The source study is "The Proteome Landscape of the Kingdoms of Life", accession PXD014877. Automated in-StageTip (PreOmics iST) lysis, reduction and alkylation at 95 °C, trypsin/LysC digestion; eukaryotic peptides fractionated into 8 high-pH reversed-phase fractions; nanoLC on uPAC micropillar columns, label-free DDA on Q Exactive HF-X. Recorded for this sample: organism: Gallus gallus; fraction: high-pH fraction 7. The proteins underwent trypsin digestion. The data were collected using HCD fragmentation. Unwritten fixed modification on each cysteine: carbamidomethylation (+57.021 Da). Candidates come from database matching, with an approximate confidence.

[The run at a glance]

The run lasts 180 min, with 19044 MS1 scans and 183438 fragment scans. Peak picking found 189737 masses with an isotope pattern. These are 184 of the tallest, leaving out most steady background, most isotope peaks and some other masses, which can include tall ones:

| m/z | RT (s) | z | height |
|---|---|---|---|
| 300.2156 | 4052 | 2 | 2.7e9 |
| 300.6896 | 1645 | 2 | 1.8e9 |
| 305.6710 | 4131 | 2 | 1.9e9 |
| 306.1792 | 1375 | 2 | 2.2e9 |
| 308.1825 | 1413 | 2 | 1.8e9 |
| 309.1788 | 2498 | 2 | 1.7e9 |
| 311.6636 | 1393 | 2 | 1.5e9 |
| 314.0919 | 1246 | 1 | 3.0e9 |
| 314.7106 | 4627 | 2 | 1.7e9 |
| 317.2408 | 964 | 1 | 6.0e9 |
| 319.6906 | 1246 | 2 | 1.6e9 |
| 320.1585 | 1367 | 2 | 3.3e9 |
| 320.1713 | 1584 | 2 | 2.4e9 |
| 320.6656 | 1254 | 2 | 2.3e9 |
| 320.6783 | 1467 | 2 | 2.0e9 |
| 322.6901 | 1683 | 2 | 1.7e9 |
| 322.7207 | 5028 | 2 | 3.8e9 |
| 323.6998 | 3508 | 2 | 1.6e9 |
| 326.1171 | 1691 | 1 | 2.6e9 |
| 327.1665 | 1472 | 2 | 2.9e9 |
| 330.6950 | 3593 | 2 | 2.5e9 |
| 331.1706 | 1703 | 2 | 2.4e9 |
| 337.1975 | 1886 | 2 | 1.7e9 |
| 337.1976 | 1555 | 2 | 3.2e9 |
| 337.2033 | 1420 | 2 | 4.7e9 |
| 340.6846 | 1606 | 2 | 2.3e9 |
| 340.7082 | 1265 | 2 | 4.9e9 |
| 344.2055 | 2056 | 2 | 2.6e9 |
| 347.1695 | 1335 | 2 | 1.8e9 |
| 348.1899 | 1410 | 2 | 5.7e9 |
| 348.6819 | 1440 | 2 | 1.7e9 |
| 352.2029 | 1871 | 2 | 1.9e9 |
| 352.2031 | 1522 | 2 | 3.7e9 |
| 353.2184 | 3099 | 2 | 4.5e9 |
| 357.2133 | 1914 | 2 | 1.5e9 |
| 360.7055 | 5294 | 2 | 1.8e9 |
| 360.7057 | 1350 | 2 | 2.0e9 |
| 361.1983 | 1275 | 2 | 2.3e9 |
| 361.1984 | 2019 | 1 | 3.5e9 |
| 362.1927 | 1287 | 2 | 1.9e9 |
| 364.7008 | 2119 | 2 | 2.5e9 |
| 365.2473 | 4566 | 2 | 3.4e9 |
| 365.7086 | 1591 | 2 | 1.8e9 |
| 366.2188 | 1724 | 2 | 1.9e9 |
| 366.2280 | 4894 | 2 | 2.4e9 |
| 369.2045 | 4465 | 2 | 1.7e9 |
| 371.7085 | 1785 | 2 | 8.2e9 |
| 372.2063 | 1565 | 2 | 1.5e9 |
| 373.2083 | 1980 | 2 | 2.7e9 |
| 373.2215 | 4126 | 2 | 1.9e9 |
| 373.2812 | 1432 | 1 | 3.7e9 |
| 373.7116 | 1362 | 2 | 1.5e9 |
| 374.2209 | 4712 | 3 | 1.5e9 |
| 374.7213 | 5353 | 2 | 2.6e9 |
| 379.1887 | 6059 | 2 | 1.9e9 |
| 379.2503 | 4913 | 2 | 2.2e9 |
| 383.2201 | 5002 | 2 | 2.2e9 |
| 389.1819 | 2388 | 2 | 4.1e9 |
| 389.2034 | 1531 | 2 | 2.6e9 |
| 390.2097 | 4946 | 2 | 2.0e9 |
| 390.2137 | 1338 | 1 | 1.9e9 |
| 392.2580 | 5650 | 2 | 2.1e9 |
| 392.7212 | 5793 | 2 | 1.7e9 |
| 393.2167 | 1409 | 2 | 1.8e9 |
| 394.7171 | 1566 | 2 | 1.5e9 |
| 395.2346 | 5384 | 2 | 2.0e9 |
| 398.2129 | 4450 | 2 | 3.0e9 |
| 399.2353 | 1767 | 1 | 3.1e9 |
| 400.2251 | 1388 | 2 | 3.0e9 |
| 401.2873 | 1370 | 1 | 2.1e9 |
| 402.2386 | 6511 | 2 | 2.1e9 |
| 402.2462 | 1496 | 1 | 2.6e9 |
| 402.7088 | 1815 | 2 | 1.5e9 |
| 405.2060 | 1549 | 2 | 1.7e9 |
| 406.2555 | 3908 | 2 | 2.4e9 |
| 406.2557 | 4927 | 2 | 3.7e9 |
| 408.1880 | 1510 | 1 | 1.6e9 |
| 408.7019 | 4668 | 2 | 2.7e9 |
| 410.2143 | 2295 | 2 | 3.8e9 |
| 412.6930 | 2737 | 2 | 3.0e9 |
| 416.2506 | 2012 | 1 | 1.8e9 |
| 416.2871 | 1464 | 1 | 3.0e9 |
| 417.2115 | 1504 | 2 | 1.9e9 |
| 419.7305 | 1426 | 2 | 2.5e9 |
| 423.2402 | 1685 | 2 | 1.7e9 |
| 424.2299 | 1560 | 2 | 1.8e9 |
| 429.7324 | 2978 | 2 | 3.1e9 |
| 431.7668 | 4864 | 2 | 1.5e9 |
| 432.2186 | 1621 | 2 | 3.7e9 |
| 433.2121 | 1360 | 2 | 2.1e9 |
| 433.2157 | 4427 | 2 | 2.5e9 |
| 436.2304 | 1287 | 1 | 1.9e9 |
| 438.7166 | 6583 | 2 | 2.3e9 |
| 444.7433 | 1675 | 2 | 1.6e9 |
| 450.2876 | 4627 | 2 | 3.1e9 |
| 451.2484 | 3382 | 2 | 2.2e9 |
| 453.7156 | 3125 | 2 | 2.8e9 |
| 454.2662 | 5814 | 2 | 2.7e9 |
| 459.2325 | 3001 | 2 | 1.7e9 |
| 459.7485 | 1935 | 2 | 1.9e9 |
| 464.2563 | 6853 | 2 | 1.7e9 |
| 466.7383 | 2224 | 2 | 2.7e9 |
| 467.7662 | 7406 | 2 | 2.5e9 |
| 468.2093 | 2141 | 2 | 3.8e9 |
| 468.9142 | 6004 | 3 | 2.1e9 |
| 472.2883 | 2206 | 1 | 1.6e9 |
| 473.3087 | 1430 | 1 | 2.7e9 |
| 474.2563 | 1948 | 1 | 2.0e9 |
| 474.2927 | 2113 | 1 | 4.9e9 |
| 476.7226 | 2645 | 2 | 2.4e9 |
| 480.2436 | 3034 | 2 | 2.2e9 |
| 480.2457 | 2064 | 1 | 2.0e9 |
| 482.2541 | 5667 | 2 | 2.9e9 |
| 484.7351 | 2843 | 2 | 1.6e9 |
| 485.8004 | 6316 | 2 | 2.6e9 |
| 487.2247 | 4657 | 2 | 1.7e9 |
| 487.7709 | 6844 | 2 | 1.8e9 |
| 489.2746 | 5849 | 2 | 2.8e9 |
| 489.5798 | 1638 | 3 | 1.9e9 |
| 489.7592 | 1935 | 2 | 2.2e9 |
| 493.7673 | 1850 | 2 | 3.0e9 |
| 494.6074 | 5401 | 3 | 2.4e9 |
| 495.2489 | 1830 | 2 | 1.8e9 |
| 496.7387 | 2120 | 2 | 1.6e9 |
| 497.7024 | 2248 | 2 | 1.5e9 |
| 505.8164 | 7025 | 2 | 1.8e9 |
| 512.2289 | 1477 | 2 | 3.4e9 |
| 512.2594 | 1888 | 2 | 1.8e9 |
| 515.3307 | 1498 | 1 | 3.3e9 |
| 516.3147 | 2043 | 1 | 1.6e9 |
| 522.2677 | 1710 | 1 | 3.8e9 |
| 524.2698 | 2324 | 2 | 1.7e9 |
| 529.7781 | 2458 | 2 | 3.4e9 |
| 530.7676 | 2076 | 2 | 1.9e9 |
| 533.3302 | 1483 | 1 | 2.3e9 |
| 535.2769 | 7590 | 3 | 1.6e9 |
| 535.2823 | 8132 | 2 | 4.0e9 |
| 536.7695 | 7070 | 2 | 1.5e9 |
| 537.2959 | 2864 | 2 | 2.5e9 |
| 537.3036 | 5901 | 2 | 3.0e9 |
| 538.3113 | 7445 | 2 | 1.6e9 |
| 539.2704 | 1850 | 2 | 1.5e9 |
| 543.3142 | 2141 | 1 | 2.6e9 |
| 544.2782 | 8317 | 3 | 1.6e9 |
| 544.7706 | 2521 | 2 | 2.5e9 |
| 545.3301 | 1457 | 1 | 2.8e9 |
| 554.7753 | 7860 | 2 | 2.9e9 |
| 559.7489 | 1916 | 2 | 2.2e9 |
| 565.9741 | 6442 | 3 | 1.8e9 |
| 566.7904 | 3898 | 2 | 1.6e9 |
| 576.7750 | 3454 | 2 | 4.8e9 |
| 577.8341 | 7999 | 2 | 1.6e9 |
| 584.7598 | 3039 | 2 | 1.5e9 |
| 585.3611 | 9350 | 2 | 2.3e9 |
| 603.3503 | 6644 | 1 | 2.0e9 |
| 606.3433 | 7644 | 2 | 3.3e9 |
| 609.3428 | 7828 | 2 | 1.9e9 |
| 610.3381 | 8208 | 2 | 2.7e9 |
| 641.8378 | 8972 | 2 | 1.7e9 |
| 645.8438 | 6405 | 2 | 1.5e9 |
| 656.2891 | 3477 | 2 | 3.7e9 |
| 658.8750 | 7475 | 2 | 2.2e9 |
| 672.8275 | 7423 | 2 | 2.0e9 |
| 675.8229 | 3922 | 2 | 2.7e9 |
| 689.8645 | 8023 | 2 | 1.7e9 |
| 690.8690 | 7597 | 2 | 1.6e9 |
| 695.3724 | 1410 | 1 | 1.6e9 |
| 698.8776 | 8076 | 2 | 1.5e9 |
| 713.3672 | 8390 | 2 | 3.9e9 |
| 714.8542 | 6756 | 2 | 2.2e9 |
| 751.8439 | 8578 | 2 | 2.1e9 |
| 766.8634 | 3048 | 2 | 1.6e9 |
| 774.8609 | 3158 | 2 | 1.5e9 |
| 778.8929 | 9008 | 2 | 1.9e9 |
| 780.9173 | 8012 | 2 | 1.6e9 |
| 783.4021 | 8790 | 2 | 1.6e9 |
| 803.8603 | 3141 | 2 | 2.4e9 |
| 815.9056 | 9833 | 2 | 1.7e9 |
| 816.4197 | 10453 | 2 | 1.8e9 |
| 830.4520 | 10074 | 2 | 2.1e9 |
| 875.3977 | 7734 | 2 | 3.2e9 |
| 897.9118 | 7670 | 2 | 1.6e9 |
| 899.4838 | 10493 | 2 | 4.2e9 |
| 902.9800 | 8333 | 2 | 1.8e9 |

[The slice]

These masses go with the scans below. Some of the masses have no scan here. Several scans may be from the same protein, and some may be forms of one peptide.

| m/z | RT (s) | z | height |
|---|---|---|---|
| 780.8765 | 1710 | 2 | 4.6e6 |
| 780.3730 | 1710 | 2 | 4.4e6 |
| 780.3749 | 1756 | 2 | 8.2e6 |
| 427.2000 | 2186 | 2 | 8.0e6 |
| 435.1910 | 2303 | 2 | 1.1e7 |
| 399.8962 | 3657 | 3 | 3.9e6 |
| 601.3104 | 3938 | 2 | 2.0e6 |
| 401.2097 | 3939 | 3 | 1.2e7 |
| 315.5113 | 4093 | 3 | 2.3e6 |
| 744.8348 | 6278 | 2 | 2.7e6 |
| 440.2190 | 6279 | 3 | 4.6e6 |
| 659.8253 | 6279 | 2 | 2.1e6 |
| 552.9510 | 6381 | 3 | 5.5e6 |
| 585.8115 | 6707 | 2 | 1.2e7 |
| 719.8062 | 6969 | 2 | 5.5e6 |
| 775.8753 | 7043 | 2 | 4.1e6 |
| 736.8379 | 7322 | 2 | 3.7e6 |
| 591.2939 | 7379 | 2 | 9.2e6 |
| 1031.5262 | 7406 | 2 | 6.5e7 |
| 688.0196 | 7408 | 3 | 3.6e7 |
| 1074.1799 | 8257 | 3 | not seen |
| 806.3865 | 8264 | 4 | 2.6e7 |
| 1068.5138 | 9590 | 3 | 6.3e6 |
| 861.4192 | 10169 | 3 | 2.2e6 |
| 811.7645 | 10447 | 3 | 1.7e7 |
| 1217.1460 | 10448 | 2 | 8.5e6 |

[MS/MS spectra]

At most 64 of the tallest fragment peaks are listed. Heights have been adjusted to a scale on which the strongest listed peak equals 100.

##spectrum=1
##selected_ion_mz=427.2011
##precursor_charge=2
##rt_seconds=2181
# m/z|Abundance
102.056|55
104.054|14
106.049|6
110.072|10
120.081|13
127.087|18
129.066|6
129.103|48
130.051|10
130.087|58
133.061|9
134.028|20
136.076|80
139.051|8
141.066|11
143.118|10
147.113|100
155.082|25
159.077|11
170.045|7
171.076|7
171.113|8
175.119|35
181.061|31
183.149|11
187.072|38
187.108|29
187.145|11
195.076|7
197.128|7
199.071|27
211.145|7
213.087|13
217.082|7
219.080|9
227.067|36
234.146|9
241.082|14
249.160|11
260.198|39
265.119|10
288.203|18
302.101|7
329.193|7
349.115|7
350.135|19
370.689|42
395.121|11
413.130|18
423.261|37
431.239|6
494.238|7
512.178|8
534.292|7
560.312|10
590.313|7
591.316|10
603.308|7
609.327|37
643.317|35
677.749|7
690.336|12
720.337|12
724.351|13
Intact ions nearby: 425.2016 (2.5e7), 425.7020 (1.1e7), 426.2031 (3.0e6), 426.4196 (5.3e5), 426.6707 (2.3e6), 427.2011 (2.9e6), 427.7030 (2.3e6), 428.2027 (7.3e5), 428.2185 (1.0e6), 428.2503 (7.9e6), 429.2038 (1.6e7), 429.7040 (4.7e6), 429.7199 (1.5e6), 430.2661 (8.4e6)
Best candidate: EDGEYLK, probability 0.99
Source protein: Ubiquitin carboxyl-terminal hydrolase 34 (USP34, A0A3Q2TX44)
Ion assignments: 147.113 (y1), 260.198 (y2), 423.261 (y3), 609.327 (y5), 724.351 (y6), 302.101 (b3), 129.103 (y1-H2O), 130.087 (y1-NH3), 534.292 (y4-H2O), 591.316 (y5-H2O), 227.067 (b2-H2O), 413.130 (b4-H2O), 102.056 (a1), 217.082 (a2), 159.077 (internal GE-CO), 187.072 (internal GE), 350.135 (internal GEY), 136.076 (Imm-Y)

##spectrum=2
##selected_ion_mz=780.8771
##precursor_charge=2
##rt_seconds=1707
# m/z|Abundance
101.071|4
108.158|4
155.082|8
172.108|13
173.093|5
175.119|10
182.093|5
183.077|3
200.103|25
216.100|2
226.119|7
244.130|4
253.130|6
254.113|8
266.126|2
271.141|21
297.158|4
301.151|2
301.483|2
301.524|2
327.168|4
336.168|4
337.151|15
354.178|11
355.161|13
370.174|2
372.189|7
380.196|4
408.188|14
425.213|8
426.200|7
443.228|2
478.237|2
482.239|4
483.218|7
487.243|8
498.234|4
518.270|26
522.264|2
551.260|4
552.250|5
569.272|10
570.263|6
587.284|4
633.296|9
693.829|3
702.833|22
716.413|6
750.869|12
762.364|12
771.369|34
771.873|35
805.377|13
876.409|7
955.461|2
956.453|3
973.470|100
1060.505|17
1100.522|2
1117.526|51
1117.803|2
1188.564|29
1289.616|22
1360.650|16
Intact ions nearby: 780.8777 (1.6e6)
Best candidate: QAATAGSPATAN[Deamidated]GSAQR isolated at M+1, probability 0.90
Source protein: SHC-transforming protein 1 (SHC1, A0A1D5NYP8)
Ion assignments: 175.119 (y1), 518.270 (y5), 633.296 (y6), 805.377 (y8), 973.470 (y10), 487.243 (y10++), 1060.505 (y11), 1117.526 (y12), 1188.564 (y13), 1289.616 (y14), 1360.650 (y15), 200.103 (b2), 271.141 (b3), 372.189 (b4), 443.228 (b5), 587.284 (b7), 955.461 (y10-H2O), 956.453 (y10-NH3), 478.237 (y10-H2O++), 182.093 (b2-H2O), 183.077 (b2-NH3), 253.130 (b3-H2O), 254.113 (b3-NH3), 354.178 (b4-H2O), 355.161 (b4-NH3), 425.213 (b5-H2O), 426.200 (b5-NH3), 482.239 (b6-H2O), 483.218 (b6-NH3), 569.272 (b7-H2O), 101.071 (a1), 172.108 (a2), 771.369 (precursor-H2O++), 155.082 (internal AT-H2O), 173.093 (internal AT), 216.100 (internal AGS), 226.119 (internal AAT-H2O), 244.130 (internal AAT), 301.151 (internal ATAG), 771.873 (precursor-H2O++ isotope)

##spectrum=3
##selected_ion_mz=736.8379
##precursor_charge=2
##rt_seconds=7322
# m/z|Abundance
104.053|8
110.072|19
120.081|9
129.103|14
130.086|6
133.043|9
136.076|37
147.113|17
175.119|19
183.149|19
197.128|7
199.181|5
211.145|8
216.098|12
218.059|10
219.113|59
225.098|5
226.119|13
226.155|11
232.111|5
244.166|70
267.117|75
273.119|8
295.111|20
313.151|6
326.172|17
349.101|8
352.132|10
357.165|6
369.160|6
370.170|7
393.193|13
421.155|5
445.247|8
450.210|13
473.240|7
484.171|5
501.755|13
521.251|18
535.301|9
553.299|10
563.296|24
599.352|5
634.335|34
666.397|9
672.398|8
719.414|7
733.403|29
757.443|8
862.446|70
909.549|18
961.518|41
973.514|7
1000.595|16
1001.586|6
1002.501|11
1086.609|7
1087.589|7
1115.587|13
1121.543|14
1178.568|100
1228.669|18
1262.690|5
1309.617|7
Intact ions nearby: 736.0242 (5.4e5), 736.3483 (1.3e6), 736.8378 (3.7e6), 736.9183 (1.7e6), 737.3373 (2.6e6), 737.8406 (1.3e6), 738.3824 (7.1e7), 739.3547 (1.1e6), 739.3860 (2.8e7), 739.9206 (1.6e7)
Best candidate: YMGCVEVLQSMR, probability 0.99
Source protein: SHC-transforming protein 1 (SHC1, A0A1D5NYP8) (or a close relative)
Ion assignments: 175.119 (y1), 393.193 (y3), 521.251 (y4), 634.335 (y5), 733.403 (y6), 862.446 (y7), 961.518 (y8), 1121.543 (y9), 1178.568 (y10), 1309.617 (y11), 295.111 (b2), 352.132 (b3), 267.117 (a2), 216.098 (internal QS), 218.059 (internal GC), 349.101 (internal MGC), 104.053 (Imm-M), 133.043 (Imm-C(cam)), 136.076 (Imm-Y)

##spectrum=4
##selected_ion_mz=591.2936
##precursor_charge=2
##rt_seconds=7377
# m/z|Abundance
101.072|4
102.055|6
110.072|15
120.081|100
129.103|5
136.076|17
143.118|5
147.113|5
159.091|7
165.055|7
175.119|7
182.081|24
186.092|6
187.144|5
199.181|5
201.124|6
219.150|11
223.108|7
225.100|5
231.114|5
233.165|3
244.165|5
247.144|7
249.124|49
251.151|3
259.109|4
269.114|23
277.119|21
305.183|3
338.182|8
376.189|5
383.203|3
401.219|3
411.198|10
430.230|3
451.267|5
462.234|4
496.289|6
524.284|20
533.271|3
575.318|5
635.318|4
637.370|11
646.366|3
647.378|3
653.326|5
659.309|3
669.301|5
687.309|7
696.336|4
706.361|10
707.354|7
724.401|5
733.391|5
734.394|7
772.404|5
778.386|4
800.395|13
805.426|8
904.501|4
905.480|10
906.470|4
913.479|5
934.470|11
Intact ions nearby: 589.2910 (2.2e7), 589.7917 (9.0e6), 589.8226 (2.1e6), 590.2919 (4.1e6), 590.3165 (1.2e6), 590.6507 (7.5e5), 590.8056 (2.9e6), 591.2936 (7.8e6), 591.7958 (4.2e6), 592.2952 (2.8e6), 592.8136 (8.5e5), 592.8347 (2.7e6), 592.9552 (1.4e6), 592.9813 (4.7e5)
Best candidate: FESVSHLISY, probability 0.98
Source protein: SHC-transforming protein 1 (SHC1, A0A1D5NYP8)
Ion assignments: 182.081 (y1), 269.114 (y2), 905.480 (y8), 277.119 (b2), 687.309 (b6), 800.395 (b7), 913.479 (b8), 259.109 (b2-H2O), 669.301 (b6-H2O), 249.124 (a2), 772.404 (a7), 201.124 (internal IS), 225.100 (internal SH), 251.151 (internal HL), 338.182 (internal SHL), 411.198 (internal SVSH), 451.267 (internal SHLI), 102.055 (Imm-E), 110.072 (Imm-H), 120.081 (Imm-F), 136.076 (Imm-Y)

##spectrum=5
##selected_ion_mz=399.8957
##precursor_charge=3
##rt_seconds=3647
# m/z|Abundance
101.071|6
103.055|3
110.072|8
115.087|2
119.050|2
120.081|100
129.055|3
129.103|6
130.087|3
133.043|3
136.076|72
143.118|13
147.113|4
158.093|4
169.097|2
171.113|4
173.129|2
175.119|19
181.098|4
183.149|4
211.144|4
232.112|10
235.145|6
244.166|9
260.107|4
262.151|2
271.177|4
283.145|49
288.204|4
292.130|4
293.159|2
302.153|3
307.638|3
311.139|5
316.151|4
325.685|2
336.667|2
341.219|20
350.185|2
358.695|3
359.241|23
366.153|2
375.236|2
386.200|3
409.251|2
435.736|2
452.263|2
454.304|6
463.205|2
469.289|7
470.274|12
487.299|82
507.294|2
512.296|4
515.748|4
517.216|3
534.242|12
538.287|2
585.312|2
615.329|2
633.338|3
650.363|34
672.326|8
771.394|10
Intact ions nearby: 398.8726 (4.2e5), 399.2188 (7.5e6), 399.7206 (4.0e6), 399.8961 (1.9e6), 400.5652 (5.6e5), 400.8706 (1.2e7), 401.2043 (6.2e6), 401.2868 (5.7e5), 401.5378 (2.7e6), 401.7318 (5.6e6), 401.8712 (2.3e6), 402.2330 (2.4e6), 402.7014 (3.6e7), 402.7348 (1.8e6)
Best candidate: APHNNPLLPPK, probability 0.90
Source protein: Mitogen-activated protein kinase (LOC100858386, A0A8V0X3D6)
Ion assignments: 147.113 (y1), 244.166 (y2), 341.219 (y3), 171.113 (y3++), 454.304 (y4), 169.097 (b2), 534.242 (b5), 316.151 (b6++), 129.103 (y1-H2O), 130.087 (y1-NH3), 517.216 (b5-NH3), 307.638 (b6-NH3++), 110.072 (Imm-H)
Apparently also in the isolation window: AVCVVCHLSR, 3+, precursor 400.87. Ions: 175.119 (y1), 262.151 (y2), 375.236 (y3), 512.296 (y4), 672.326 (y5), 771.394 (y6)

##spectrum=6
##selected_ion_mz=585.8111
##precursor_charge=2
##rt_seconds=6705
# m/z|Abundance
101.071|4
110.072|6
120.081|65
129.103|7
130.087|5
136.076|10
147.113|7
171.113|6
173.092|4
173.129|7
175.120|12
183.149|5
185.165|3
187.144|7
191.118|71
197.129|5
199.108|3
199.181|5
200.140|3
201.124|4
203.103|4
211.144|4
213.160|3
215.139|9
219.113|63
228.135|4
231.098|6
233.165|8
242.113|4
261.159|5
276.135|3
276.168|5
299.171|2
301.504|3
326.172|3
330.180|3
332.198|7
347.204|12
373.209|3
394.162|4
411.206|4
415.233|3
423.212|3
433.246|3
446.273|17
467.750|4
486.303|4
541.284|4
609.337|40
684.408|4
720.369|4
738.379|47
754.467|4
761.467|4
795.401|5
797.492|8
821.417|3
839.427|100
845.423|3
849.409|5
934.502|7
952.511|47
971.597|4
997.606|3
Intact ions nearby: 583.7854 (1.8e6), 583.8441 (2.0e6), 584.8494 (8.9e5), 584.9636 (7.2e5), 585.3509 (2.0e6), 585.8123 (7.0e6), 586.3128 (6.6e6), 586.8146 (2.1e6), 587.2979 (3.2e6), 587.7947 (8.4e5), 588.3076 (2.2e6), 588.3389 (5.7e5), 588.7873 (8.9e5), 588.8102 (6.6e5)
Best candidate: AFLTEYVATR, probability 0.99
Source protein: Mitogen-activated protein kinase (LOC100858386, A0A8V0X3D6)
Ion assignments: 175.120 (y1), 276.168 (y2), 347.204 (y3), 446.273 (y4), 609.337 (y5), 738.379 (y6), 839.427 (y7), 952.511 (y8), 219.113 (b2), 332.198 (b3), 433.246 (b4), 330.180 (y3-NH3), 720.369 (y6-H2O), 821.417 (y7-H2O), 934.502 (y8-H2O), 467.750 (y8-H2O++), 541.284 (y9-H2O++), 415.233 (b4-H2O), 191.118 (a2), 171.113 (internal VA), 173.092 (internal AT), 187.144 (internal LT-CO), 197.129 (internal LT-H2O), 203.103 (internal TE-CO), 215.139 (internal LT), 231.098 (internal TE), 233.165 (internal FL-CO), 261.159 (internal FL), 394.162 (internal TEY), 120.081 (Imm-F), 136.076 (Imm-Y)

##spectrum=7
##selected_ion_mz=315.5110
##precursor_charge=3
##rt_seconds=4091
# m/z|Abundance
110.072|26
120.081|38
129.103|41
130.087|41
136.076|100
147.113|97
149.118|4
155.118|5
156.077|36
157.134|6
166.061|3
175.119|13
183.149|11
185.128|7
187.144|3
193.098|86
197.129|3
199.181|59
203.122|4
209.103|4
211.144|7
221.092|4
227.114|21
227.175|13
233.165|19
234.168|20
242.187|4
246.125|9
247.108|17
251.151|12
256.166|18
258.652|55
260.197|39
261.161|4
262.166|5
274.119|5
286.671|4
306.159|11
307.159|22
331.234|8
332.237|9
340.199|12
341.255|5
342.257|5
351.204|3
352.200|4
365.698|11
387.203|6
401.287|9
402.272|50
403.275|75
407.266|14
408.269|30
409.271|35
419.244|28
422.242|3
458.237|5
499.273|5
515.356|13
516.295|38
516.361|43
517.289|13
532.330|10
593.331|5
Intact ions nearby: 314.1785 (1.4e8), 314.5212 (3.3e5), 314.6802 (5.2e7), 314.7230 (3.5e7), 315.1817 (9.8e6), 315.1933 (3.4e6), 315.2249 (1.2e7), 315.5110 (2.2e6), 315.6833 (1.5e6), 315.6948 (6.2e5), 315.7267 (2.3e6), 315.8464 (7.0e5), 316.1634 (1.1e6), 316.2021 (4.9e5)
Best candidate: TLHELGFK, probability 0.98
Source protein: Ubiquitin carboxyl-terminal hydrolase 34 (USP34, A0A3Q2TX44)
Ion assignments: 147.113 (y1), 351.204 (y3), 593.331 (y5), 365.698 (y6++), 422.242 (y7++), 352.200 (b3), 129.103 (y1-H2O), 130.087 (y1-NH3), 197.129 (b2-H2O), 187.144 (a2), 110.072 (Imm-H), 120.081 (Imm-F)

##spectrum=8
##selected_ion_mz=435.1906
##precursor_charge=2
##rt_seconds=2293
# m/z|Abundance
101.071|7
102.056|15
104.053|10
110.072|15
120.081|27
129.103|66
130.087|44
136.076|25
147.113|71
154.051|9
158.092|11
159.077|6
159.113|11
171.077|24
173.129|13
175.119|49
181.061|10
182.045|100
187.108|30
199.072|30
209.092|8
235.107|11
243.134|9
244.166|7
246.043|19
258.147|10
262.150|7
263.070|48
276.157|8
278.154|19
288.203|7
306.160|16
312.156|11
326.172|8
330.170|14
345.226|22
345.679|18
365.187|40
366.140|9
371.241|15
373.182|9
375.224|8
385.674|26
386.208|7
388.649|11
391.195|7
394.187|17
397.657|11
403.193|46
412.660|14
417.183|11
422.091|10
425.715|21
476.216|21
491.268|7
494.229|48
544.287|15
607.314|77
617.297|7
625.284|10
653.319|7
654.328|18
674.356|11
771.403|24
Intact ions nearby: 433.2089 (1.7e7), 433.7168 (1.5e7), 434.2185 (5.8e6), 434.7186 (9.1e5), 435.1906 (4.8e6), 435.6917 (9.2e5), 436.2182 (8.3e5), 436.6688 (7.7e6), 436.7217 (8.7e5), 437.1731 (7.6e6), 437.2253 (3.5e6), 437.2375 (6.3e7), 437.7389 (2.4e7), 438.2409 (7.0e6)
Best candidate: no reliable match

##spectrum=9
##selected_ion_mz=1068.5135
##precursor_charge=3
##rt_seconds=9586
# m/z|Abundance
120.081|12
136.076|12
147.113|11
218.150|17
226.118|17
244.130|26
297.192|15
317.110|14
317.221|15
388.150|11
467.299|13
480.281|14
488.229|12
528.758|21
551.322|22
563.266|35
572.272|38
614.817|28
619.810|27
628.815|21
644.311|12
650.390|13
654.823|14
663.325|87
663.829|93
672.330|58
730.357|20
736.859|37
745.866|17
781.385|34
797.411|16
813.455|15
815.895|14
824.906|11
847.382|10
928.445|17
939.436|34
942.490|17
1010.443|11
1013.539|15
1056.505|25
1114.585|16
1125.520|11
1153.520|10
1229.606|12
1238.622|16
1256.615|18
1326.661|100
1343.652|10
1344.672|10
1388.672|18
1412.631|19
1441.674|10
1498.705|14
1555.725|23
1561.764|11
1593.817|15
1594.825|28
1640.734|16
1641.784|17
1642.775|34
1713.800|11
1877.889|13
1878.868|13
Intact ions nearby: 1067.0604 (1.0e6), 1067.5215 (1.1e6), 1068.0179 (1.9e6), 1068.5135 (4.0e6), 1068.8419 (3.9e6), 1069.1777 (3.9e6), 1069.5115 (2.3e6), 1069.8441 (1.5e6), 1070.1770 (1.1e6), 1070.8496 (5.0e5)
Best candidate: [Gln->pyro-Glu]-QIIANHHMQSISFASGGDPDTAEYVAYVAK, probability 0.99
Source protein: SHC-transforming protein 1 (SHC1, A0A1D5NYP8)
Ion assignments: 147.113 (y1), 218.150 (y2), 317.221 (y3), 480.281 (y4), 551.322 (y5), 650.390 (y6), 813.455 (y7), 942.490 (y8), 1013.539 (y9), 1114.585 (y10), 1229.606 (y11), 1326.661 (y12), 663.829 (y12++), 1441.674 (y13), 1498.705 (y14), 1555.725 (y15), 1642.775 (y16), 1713.800 (y17), 797.411 (b7), 928.445 (b8), 1056.505 (b9), 528.758 (b9++), 572.272 (b10++), 1256.615 (b11), 628.815 (b11++), 1343.652 (b12), 672.330 (b12++), 745.866 (b13++), 1561.764 (b14), 781.385 (b14++), 824.906 (b15++), 1877.889 (b18), 939.436 (b18++), 654.823 (y12-H2O++), 1125.520 (b10-H2O), 563.266 (b10-H2O++), 1238.622 (b11-H2O), 619.810 (b11-H2O++), 663.325 (b12-H2O++), 736.859 (b13-H2O++), 815.895 (b15-H2O++), 317.110 (internal SGGD), 120.081 (Imm-F), 136.076 (Imm-Y)

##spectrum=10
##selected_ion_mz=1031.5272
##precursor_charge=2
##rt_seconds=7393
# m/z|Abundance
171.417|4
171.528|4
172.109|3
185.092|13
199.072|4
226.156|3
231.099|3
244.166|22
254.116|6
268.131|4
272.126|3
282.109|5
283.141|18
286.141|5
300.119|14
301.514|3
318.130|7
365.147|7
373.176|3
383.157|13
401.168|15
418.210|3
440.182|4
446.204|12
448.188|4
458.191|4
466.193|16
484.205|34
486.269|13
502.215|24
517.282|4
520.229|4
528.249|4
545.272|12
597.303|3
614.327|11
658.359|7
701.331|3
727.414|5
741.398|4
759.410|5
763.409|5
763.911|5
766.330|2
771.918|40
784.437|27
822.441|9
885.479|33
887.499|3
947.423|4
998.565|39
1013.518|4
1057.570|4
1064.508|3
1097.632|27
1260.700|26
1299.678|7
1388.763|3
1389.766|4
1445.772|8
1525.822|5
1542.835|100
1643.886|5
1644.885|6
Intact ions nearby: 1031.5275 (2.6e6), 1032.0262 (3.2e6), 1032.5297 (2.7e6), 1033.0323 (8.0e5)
Best candidate: ESTTTPGQYVLTGLQGGQPK, probability 0.99
Source protein: SHC-transforming protein 1 (SHC1, A0A1D5NYP8)
Ion assignments: 244.166 (y2), 486.269 (y5), 614.327 (y6), 727.414 (y7), 784.437 (y8), 885.479 (y9), 998.565 (y10), 1097.632 (y11), 1260.700 (y12), 1388.763 (y13), 1445.772 (y14), 1542.835 (y15), 771.918 (y15++), 1643.886 (y16), 822.441 (y16++), 318.130 (b3), 520.229 (b5), 1064.508 (b10), 226.156 (y2-H2O), 597.303 (y6-NH3), 1525.822 (y15-NH3), 763.409 (y15-NH3++), 199.072 (b2-H2O), 300.119 (b3-H2O), 401.168 (b4-H2O), 502.215 (b5-H2O), 947.423 (b9-H2O), 283.141 (internal PGQ), 446.204 (internal PGQY), 545.272 (internal PGQYV), 658.359 (internal PGQYVL), 763.911 (y15-NH3++ isotope), 1389.766 (y13 isotope), 1644.885 (y16 isotope)

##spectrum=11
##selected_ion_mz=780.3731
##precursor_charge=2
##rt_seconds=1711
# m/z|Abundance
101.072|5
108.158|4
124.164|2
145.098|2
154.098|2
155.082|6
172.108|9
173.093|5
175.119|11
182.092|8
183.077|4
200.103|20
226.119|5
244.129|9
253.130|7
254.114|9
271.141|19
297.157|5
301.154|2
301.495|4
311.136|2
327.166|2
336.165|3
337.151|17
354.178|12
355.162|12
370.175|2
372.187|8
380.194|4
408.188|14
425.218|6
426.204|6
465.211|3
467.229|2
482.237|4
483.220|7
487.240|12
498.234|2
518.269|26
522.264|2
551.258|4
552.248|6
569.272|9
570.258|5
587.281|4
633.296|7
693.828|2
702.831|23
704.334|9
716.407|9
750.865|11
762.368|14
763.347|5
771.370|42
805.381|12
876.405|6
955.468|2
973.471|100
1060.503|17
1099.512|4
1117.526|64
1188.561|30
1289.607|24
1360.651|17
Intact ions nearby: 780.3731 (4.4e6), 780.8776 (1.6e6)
Best candidate: QAATAGSPATAN[Deamidated]GSAQR, probability 0.98
Source protein: SHC-transforming protein 1 (SHC1, A0A1D5NYP8)
Ion assignments: 175.119 (y1), 518.269 (y5), 633.296 (y6), 704.334 (y7), 805.381 (y8), 973.471 (y10), 487.240 (y10++), 1060.503 (y11), 1117.526 (y12), 1188.561 (y13), 1289.607 (y14), 1360.651 (y15), 200.103 (b2), 271.141 (b3), 372.187 (b4), 587.281 (b7), 1099.512 (b13), 955.468 (y10-H2O), 182.092 (b2-H2O), 183.077 (b2-NH3), 253.130 (b3-H2O), 254.114 (b3-NH3), 354.178 (b4-H2O), 355.162 (b4-NH3), 425.218 (b5-H2O), 482.237 (b6-H2O), 483.220 (b6-NH3), 569.272 (b7-H2O), 570.258 (b7-NH3), 101.072 (a1), 172.108 (a2), 771.370 (precursor-H2O++), 145.098 (internal AT-CO), 155.082 (internal AT-H2O), 173.093 (internal AT), 226.119 (internal AAT-H2O), 244.129 (internal AAT)

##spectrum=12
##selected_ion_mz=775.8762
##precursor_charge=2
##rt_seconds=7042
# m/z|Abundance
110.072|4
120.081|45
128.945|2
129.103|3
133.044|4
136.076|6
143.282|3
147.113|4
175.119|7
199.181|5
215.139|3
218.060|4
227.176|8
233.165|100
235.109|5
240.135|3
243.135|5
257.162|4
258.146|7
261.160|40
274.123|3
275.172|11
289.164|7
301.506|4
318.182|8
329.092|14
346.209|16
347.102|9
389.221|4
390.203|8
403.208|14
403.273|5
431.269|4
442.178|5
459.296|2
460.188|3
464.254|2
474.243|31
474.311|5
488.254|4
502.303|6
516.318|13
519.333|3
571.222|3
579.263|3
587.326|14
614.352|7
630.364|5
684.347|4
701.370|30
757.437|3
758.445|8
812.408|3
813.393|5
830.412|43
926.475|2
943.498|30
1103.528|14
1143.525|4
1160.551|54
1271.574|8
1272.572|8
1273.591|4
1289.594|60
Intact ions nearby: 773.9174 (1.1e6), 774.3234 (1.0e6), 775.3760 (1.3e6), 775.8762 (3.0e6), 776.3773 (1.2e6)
Best candidate: FIEGCLENLANNR isolated at M+1, probability 0.99
Source protein: Ubiquitin carboxyl-terminal hydrolase 34 (USP34, A0A3Q2TX44)
Ion assignments: 175.119 (y1), 289.164 (y2), 403.208 (y3), 474.243 (y4), 587.326 (y5), 701.370 (y6), 830.412 (y7), 943.498 (y8), 1103.528 (y9), 1160.551 (y10), 1289.594 (y11), 261.160 (b2), 390.203 (b3), 684.347 (y6-NH3), 812.408 (y7-H2O), 813.393 (y7-NH3), 926.475 (y8-NH3), 1143.525 (y10-NH3), 1271.574 (y11-H2O), 1272.572 (y11-NH3), 233.165 (a2), 215.139 (internal IE-CO), 218.060 (internal GC), 243.135 (internal IE), 274.123 (internal CL), 329.092 (internal EGC-H2O), 347.102 (internal EGC), 460.188 (internal IEGC), 120.081 (Imm-F), 133.044 (Imm-C(cam))

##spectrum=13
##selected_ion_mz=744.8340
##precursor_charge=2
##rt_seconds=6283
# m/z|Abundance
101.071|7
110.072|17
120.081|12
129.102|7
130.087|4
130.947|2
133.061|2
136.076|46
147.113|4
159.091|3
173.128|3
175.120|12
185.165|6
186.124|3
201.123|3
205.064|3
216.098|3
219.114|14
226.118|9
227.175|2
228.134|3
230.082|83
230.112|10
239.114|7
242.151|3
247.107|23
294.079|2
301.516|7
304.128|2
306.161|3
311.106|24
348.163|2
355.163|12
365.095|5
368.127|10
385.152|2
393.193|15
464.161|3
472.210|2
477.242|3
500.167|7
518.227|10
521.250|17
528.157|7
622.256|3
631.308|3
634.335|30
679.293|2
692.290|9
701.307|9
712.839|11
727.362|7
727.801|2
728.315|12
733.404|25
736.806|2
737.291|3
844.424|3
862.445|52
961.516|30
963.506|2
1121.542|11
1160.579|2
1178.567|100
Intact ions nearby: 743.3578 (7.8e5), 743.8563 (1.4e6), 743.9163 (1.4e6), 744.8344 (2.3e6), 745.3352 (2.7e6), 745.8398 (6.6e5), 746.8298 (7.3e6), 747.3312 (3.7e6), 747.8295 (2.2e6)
Relative to scan 3, this peptide measures about 15.99 Da heavier. Shared peaks include scan 3's y3, y4, y5, y6, y7, y8, y9 and y10. Moved by the same mass: that scan's b2 to 311.106, b3 to 368.127.
Best candidate: YM[Oxidation]GCVEVLQSMR, probability 0.99
Source protein: SHC-transforming protein 1 (SHC1, A0A1D5NYP8) (or a close relative)
Ion assignments: 175.120 (y1), 306.161 (y2), 393.193 (y3), 521.250 (y4), 634.335 (y5), 733.404 (y6), 862.445 (y7), 961.516 (y8), 1121.542 (y9), 1178.567 (y10), 311.106 (b2), 368.127 (b3), 528.157 (b4), 247.107 (b2-CH4SO), 304.128 (b3-CH4SO), 464.161 (b4-CH4SO), 500.167 (a4), 712.839 (precursor-CH4SO++), 205.064 (internal M[Oxidation]G), 216.098 (internal QS), 242.151 (internal LQ), 365.095 (internal M[Oxidation]GC), 101.071 (Imm-Q), 136.076 (Imm-Y)

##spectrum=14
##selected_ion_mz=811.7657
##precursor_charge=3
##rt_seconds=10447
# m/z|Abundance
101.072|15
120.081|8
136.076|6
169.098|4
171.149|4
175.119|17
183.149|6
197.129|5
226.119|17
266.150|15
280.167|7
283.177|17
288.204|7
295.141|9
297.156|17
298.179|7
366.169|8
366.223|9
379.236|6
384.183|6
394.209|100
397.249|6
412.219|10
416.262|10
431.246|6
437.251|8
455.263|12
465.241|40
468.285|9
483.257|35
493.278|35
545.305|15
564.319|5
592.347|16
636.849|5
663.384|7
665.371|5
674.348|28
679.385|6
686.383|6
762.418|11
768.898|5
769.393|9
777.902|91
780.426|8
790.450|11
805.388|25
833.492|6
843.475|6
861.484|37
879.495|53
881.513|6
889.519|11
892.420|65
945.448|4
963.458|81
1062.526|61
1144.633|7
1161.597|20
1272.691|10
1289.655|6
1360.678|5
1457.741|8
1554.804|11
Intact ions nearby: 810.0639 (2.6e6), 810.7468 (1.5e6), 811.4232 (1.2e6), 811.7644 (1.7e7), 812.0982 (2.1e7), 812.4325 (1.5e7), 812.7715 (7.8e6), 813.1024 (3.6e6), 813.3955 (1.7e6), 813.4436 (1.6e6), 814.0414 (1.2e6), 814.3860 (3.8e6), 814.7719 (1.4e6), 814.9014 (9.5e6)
Best candidate: APQSVPVTVPPAQVVASMEEQLR, probability 0.99
Source protein: SHC-transforming protein 1 (SHC1, A0A1D5NYP8)
Ion assignments: 175.119 (y1), 288.204 (y2), 416.262 (y3), 545.305 (y4), 674.348 (y5), 805.388 (y6), 892.420 (y7), 963.458 (y8), 1062.526 (y9), 1161.597 (y10), 1289.655 (y11), 1457.741 (y13), 1554.804 (y14), 777.902 (y14++), 169.098 (b2), 297.156 (b3), 483.257 (b5), 679.385 (b7), 780.426 (b8), 879.495 (b9), 1144.633 (b12), 1272.691 (b13), 945.448 (y8-H2O), 768.898 (y14-H2O++), 769.393 (y14-NH3++), 465.241 (b5-H2O), 762.418 (b8-H2O), 861.484 (b9-H2O), 455.263 (a5), 197.129 (internal VP), 226.119 (internal PQ), 266.150 (internal PPA), 394.209 (internal PPAQ), 412.219 (internal PQSV), 493.278 (internal PPAQV), 592.347 (internal PPAQVV), 101.072 (Imm-Q)

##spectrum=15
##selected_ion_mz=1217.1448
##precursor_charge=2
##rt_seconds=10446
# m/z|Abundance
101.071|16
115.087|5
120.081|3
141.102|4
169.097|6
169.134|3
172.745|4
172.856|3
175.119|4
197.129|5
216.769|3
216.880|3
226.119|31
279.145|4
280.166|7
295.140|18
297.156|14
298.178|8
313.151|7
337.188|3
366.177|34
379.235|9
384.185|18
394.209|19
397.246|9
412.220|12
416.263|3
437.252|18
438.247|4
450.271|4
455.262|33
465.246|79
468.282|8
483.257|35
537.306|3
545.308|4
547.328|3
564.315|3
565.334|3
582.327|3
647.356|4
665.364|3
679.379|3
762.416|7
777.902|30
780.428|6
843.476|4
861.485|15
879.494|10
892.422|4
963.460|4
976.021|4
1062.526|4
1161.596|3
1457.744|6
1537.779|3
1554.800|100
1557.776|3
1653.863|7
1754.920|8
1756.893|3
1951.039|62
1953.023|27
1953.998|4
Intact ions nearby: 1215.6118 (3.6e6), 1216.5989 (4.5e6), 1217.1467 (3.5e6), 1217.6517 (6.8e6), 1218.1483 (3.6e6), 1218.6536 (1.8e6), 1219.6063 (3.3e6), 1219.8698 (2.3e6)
The same neutral mass as scan 14, at another charge and at about the same time. Recurring here: that scan's y4, y7, y8, y9, y10, y13, y14 and y14++.
Best candidate: APQSVPVTVPPAQVVASMEEQLR, probability 0.99
Source protein: SHC-transforming protein 1 (SHC1, A0A1D5NYP8)
Ion assignments: 175.119 (y1), 416.263 (y3), 545.308 (y4), 892.422 (y7), 963.460 (y8), 1062.526 (y9), 1161.596 (y10), 1457.744 (y13), 1554.800 (y14), 777.902 (y14++), 1653.863 (y15), 1754.920 (y16), 1951.039 (y18), 976.021 (y18++), 169.097 (b2), 297.156 (b3), 384.185 (b4), 483.257 (b5), 679.379 (b7), 780.428 (b8), 879.494 (b9), 1537.779 (y14-NH3), 279.145 (b3-H2O), 366.177 (b4-H2O), 465.246 (b5-H2O), 762.416 (b8-H2O), 861.485 (b9-H2O), 141.102 (a2), 455.262 (a5), 169.134 (internal VP-CO), 197.129 (internal VP), 226.119 (internal PQ), 280.166 (internal PVT-H2O), 295.140 (internal PQS-H2O), 298.178 (internal PVT), 313.151 (internal PQS), 394.209 (internal PPAQ), 397.246 (internal VPVT), 412.220 (internal PQSV), 101.071 (Imm-Q)

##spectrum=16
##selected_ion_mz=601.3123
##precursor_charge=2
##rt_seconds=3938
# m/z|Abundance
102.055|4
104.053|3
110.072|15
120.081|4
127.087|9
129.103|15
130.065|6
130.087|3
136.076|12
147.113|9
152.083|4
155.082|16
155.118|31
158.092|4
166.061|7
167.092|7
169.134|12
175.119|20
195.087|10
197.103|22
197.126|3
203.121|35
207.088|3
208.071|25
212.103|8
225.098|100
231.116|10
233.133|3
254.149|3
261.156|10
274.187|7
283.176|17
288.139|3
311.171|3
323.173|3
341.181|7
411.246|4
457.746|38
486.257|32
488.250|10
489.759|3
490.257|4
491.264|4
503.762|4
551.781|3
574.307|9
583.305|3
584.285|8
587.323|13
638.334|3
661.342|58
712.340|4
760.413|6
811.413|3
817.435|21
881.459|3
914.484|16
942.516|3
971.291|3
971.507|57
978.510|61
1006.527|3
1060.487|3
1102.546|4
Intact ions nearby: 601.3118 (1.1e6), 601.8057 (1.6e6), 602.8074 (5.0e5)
Best candidate: VMGPGVSYHVR, probability 0.99
Source protein: SHC-transforming protein 1 (SHC1, A0A1D5NYP8)
Ion assignments: 175.119 (y1), 274.187 (y2), 411.246 (y3), 574.307 (y4), 661.342 (y5), 760.413 (y6), 817.435 (y7), 914.484 (y8), 457.746 (y8++), 971.507 (y9), 486.257 (y9++), 1102.546 (y10), 551.781 (y10++), 231.116 (b2), 288.139 (b3), 158.092 (y1-NH3), 203.121 (a2), 127.087 (internal GP-CO), 155.082 (internal GP), 212.103 (internal GPG), 254.149 (internal PGV), 311.171 (internal GPGV), 341.181 (internal PGVS), 104.053 (Imm-M), 110.072 (Imm-H), 136.076 (Imm-Y)

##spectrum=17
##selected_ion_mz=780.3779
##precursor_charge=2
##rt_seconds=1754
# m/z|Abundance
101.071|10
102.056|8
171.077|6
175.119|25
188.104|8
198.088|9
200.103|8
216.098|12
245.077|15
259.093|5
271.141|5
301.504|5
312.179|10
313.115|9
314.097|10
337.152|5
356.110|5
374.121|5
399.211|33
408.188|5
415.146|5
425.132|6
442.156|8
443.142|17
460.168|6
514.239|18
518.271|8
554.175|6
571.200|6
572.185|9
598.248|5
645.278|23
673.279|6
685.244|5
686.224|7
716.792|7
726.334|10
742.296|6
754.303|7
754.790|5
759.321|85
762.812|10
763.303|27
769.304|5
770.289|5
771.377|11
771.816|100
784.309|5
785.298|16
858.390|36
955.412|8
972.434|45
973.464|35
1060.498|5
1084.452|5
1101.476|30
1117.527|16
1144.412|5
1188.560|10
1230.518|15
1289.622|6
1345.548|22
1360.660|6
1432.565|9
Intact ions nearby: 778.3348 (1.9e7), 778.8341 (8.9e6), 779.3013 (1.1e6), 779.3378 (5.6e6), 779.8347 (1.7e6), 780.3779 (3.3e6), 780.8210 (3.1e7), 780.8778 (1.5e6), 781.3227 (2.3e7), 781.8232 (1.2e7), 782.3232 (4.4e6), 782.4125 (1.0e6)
Same precursor as scan 11. The peaks in common include scan 11's y1, y5, y10, y11, y12, y13, y14 and y15.
Best candidate: QAATAGSPATAN[Deamidated]GSAQR, probability 0.90
Source protein: SHC-transforming protein 1 (SHC1, A0A1D5NYP8)
Ion assignments: 175.119 (y1), 518.271 (y5), 973.464 (y10), 1060.498 (y11), 1117.527 (y12), 1188.560 (y13), 1289.622 (y14), 1360.660 (y15), 200.103 (b2), 271.141 (b3), 101.071 (a1), 771.377 (precursor-H2O++), 198.088 (internal AGS-H2O), 216.098 (internal AGS)

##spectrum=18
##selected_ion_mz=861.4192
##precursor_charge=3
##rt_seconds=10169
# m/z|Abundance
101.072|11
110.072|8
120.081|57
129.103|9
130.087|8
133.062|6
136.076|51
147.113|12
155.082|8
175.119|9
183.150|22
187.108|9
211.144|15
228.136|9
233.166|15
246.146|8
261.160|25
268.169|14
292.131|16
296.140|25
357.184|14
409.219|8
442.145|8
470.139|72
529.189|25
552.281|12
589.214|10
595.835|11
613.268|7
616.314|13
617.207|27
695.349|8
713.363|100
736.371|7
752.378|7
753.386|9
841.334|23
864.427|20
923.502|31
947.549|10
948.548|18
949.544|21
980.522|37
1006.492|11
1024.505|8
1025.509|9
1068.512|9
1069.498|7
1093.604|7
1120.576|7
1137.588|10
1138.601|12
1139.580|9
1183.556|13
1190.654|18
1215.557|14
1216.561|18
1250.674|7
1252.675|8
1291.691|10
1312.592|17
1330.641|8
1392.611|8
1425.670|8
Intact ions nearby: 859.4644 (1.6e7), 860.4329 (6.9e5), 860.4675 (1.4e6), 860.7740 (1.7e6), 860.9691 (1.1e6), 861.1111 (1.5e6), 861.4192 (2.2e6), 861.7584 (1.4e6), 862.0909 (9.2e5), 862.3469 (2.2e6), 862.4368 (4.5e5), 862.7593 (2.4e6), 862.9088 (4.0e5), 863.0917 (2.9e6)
Best candidate: FLYQPSGAPSDNDPLGPLPPGWEK, probability 0.90
Source protein: E3 ubiquitin-protein ligase (WWP2, A0A8V0XT86)
Ion assignments: 147.113 (y1), 616.314 (y5), 713.363 (y6), 357.184 (y6++), 923.502 (y8), 980.522 (y9), 1093.604 (y10), 1190.654 (y11), 595.835 (y11++), 261.160 (b2), 552.281 (b4), 736.371 (b6), 864.427 (b8), 1392.611 (b13), 129.103 (y1-H2O), 130.087 (y1-NH3), 695.349 (y6-H2O), 233.166 (a2), 155.082 (internal GP), 183.150 (internal PL-CO), 211.144 (internal PL), 292.131 (internal YQ), 529.189 (internal PSDND), 101.072 (Imm-Q), 120.081 (Imm-F), 136.076 (Imm-Y)

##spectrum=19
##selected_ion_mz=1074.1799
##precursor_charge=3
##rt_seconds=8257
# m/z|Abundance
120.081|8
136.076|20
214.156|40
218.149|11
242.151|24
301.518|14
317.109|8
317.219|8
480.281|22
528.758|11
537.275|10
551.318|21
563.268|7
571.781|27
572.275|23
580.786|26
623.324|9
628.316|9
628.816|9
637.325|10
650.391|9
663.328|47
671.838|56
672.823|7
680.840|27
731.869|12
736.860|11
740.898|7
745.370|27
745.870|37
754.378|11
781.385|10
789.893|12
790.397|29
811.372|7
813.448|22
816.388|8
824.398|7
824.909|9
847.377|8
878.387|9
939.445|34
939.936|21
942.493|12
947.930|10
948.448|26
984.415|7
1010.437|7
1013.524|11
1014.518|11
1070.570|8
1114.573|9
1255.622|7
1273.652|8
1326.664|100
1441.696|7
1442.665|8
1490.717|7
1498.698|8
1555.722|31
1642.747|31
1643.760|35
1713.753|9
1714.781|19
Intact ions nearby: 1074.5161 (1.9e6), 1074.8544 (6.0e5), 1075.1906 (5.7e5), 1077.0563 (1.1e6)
Compared with scan 9, the neutral mass is about 17.00 Da heavier. Recurring here: that scan's y8, y9, y10, y12, y13, y14, y15 and y16. Moved by the same mass, divided by the ion's charge: scan 9's b11++ to 637.325, b12++ to 680.840, b13++ to 754.378, b14++ to 789.893, b18++ to 947.930.
Best candidate: QIIANHHMQSISFASGGDPDTAEYVAYVAK, probability 0.99
Source protein: SHC-transforming protein 1 (SHC1, A0A1D5NYP8)
Ion assignments: 218.149 (y2), 317.219 (y3), 480.281 (y4), 551.318 (y5), 650.391 (y6), 813.448 (y7), 942.493 (y8), 1013.524 (y9), 1114.573 (y10), 1326.664 (y12), 1441.696 (y13), 1498.698 (y14), 1555.722 (y15), 1642.747 (y16), 242.151 (b2), 537.275 (b9++), 580.786 (b10++), 1273.652 (b11), 637.325 (b11++), 680.840 (b12++), 754.378 (b13++), 789.893 (b14++), 947.930 (b18++), 528.758 (b9-NH3++), 571.781 (b10-H2O++), 572.275 (b10-NH3++), 1255.622 (b11-H2O), 628.316 (b11-H2O++), 628.816 (b11-NH3++), 671.838 (b12-H2O++), 1490.717 (b13-NH3), 745.370 (b13-H2O++), 745.870 (b13-NH3++), 781.385 (b14-NH3++), 824.398 (b15-H2O++), 824.909 (b15-NH3++), 939.445 (b18-NH3++), 214.156 (a2), 317.109 (internal SGGD), 120.081 (Imm-F), 136.076 (Imm-Y), 1643.760 (y16 isotope)

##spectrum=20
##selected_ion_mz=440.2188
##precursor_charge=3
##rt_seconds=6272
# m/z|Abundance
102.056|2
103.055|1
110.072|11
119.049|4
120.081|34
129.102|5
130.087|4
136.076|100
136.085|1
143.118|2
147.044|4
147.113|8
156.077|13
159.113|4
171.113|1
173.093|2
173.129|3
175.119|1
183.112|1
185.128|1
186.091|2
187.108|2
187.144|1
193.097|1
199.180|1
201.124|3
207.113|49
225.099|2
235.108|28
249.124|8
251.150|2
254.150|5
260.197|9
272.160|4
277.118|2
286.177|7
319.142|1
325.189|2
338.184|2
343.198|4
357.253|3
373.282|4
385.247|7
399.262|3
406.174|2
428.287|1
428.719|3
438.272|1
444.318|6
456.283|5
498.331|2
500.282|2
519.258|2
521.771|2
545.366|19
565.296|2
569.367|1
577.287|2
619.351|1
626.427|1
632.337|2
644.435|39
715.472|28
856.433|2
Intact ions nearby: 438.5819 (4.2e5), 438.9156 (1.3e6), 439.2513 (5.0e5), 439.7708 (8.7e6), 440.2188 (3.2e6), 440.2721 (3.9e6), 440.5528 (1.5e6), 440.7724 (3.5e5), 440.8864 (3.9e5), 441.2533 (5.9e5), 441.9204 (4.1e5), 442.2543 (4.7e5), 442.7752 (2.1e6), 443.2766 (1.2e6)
Against scan 4, the neutral mass is about 137.06 Da heavier. Shared peaks include that scan's b2. Shifted by that mass: scan 4's y1 to 319.142 (y2 here), y2 to 406.174 (y3 here).
Best candidate: FESVSHLISYH, probability 0.90
Source protein: SHC-transforming protein 1 (SHC1, A0A1D5NYP8)
Ion assignments: 156.077 (y1), 319.142 (y2), 406.174 (y3), 519.258 (y4), 632.337 (y5), 856.433 (y7), 428.719 (y7++), 521.771 (y9++), 277.118 (b2), 577.287 (y10-H2O++), 249.124 (a2), 338.184 (internal SHL), 102.056 (Imm-E), 110.072 (Imm-H), 120.081 (Imm-F), 136.076 (Imm-Y)

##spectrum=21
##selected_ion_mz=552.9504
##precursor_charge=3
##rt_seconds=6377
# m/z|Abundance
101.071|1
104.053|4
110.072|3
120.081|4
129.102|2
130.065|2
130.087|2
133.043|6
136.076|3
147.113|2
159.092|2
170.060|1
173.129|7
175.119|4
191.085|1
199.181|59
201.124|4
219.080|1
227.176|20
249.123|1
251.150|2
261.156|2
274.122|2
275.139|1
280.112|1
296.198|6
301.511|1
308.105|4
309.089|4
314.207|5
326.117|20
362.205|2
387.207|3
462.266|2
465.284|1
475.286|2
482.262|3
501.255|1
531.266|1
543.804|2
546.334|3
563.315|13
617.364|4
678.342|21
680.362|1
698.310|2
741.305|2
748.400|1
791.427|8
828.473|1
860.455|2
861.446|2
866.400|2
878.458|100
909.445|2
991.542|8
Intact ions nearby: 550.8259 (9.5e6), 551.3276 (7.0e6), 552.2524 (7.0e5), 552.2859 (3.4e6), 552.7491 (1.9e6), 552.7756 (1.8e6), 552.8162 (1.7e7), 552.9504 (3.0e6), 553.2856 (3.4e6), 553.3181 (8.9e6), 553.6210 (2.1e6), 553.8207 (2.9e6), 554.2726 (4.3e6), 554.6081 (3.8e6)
Best candidate: HLTLSQNDMAALTGGK, probability 0.90
Source protein: Ubiquitin carboxyl-terminal hydrolase 34 (USP34, A0A3Q2TX44)
Ion assignments: 147.113 (y1), 261.156 (y3), 362.205 (y4), 475.286 (y5), 617.364 (y7), 748.400 (y8), 251.150 (b2), 465.284 (b4), 909.445 (b8), 129.102 (y1-H2O), 130.087 (y1-NH3), 101.071 (Imm-Q), 104.053 (Imm-M), 110.072 (Imm-H)

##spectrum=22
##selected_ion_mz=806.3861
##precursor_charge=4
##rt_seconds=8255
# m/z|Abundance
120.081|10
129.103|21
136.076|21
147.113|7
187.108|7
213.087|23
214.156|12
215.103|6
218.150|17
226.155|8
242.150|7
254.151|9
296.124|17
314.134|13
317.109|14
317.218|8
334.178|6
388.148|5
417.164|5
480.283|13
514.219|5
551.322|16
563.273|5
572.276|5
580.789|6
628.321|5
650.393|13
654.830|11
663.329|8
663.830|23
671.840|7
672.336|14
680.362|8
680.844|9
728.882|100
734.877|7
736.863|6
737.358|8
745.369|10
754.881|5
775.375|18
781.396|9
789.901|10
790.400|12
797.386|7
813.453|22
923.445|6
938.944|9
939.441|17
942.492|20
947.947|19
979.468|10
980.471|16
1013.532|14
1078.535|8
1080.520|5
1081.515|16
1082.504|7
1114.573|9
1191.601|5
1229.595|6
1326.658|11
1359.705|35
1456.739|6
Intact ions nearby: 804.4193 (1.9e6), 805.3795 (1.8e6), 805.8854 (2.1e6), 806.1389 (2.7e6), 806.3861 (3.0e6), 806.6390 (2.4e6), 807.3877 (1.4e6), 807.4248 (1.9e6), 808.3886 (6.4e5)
Best candidate: QIIANHHMQSISFASGGDPDTAEYVAYVAK isolated at M+2, probability 0.85
Source protein: SHC-transforming protein 1 (SHC1, A0A1D5NYP8)
Ion assignments: 147.113 (y1), 218.150 (y2), 317.218 (y3), 480.283 (y4), 551.322 (y5), 650.393 (y6), 813.453 (y7), 942.492 (y8), 1013.532 (y9), 1114.573 (y10), 1229.595 (y11), 1326.658 (y12), 663.830 (y12++), 242.150 (b2), 580.789 (b10++), 680.844 (b12++), 789.901 (b14++), 947.947 (b18++), 129.103 (y1-H2O), 654.830 (y12-H2O++), 572.276 (b10-NH3++), 628.321 (b11-H2O++), 671.840 (b12-H2O++), 672.336 (b12-NH3++), 745.369 (b13-H2O++), 938.944 (b18-H2O++), 939.441 (b18-NH3++), 214.156 (a2), 213.087 (internal DP), 296.124 (internal PDT-H2O), 314.134 (internal PDT), 317.109 (internal SGGD), 334.178 (internal YVA), 417.164 (internal DTAE), 514.219 (internal PDTAE), 120.081 (Imm-F), 136.076 (Imm-Y), 790.400 (b14++ isotope)

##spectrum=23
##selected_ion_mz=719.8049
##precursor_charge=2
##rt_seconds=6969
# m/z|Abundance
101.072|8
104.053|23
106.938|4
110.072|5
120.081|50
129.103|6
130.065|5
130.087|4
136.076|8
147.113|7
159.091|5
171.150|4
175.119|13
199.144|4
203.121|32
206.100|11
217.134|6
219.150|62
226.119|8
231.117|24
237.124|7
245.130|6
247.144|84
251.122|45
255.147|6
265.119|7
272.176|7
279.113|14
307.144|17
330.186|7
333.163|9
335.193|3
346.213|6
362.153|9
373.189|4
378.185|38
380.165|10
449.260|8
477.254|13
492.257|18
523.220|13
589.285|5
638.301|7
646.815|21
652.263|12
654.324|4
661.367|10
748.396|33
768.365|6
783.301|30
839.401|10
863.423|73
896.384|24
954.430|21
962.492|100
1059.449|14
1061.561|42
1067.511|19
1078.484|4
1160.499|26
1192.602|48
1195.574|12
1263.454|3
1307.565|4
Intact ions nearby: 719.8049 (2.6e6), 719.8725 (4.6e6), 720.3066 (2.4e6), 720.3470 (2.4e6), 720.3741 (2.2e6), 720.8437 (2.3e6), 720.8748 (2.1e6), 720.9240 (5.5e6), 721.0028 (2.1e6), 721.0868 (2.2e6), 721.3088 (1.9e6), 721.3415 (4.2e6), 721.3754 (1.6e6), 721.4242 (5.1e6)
Best candidate: MFTYLMESECK, probability 0.99
Source protein: Ubiquitin carboxyl-terminal hydrolase 34 (USP34, A0A3Q2TX44)
Ion assignments: 147.113 (y1), 307.144 (y2), 523.220 (y4), 652.263 (y5), 783.301 (y6), 896.384 (y7), 1059.449 (y8), 1160.499 (y9), 1307.565 (y10), 380.165 (b3), 129.103 (y1-H2O), 130.087 (y1-NH3), 362.153 (b3-H2O), 638.301 (b5-H2O), 251.122 (a2), 104.053 (Imm-M), 120.081 (Imm-F), 136.076 (Imm-Y)
Apparently also in the isolation window: FPQLDANSFASSR, 2+, precursor 720.35. Ions: 175.119 (y1), 245.130 (b2), 373.189 (b3), 654.324 (y6), 768.365 (y7), 839.401 (y8), 954.430 (y9), 1067.511 (y10), 1195.574 (y11)

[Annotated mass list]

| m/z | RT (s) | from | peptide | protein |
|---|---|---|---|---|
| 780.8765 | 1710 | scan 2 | QAATAGSPATAN[Deamidated]GSAQR isolated at M+1 | SHC1 |
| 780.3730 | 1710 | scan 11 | QAATAGSPATAN[Deamidated]GSAQR | SHC1 |
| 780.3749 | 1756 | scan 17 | QAATAGSPATAN[Deamidated]GSAQR | SHC1 |
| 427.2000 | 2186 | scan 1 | EDGEYLK | USP34 |
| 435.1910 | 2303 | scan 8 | unlabelled | - |
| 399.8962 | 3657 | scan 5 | APHNNPLLPPK | Mitogen-activated protein kinase (A0A8V0X3D6) |
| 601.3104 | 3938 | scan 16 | VMGPGVSYHVR | SHC1 |
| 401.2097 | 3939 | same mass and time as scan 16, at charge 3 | VMGPGVSYHVR | SHC1 |
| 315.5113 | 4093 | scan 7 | TLHELGFK | USP34 |
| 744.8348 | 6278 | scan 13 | YM[Oxidation]GCVEVLQSMR | SHC1 (or a close relative) |
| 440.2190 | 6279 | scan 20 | FESVSHLISYH | SHC1 |
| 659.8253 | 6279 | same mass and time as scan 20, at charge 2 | FESVSHLISYH | SHC1 |
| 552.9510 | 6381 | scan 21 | HLTLSQNDMAALTGGK | USP34 |
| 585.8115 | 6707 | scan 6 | AFLTEYVATR | Mitogen-activated protein kinase (A0A8V0X3D6) |
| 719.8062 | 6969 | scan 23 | MFTYLMESECK | USP34 |
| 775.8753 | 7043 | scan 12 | FIEGCLENLANNR isolated at M+1 | USP34 |
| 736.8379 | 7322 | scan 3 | YMGCVEVLQSMR | SHC1 (or a close relative) |
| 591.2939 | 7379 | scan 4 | FESVSHLISY | SHC1 |
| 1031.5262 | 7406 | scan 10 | ESTTTPGQYVLTGLQGGQPK | SHC1 |
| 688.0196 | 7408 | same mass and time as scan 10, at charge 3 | ESTTTPGQYVLTGLQGGQPK | SHC1 |
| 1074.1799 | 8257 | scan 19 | QIIANHHMQSISFASGGDPDTAEYVAYVAK | SHC1 |
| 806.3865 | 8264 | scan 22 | QIIANHHMQSISFASGGDPDTAEYVAYVAK isolated at M+2 | SHC1 |
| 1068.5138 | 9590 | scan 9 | [Gln->pyro-Glu]-QIIANHHMQSISFASGGDPDTAEYVAYVAK | SHC1 |
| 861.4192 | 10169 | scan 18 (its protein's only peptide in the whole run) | FLYQPSGAPSDNDPLGPLPPGWEK | WWP2 (rests on one peptide) |
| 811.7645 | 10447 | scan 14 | APQSVPVTVPPAQVVASMEEQLR | SHC1 |
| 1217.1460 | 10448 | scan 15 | APQSVPVTVPPAQVVASMEEQLR | SHC1 |

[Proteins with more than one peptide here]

- Scans 1, 7, 12, 21 and 23: 5 peptides of Ubiquitin carboxyl-terminal hydrolase 34 (USP34, A0A3Q2TX44). These scans cover residues 903-915, 1296-1303, 1944-1954, 2136-2142 and 2534-2549 of its 3600 residues.
- Scans 2, 3, 4, 9, 10, 11, 13, 14, 15, 16, 17, 19, 20 and 22: 8 peptides of SHC-transforming protein 1 (SHC1, A0A1D5NYP8). These scans cover residues 191-213, 286-315, 475-491, 505-527, 555-574 and 592-602 of its 626 residues. 1 of the peptides could also come from a close relative.
- Scans 5 and 6: 2 peptides of Mitogen-activated protein kinase (LOC100858386, A0A8V0X3D6). These scans cover residues 205-214 and 1129-1139 of its 1773 residues.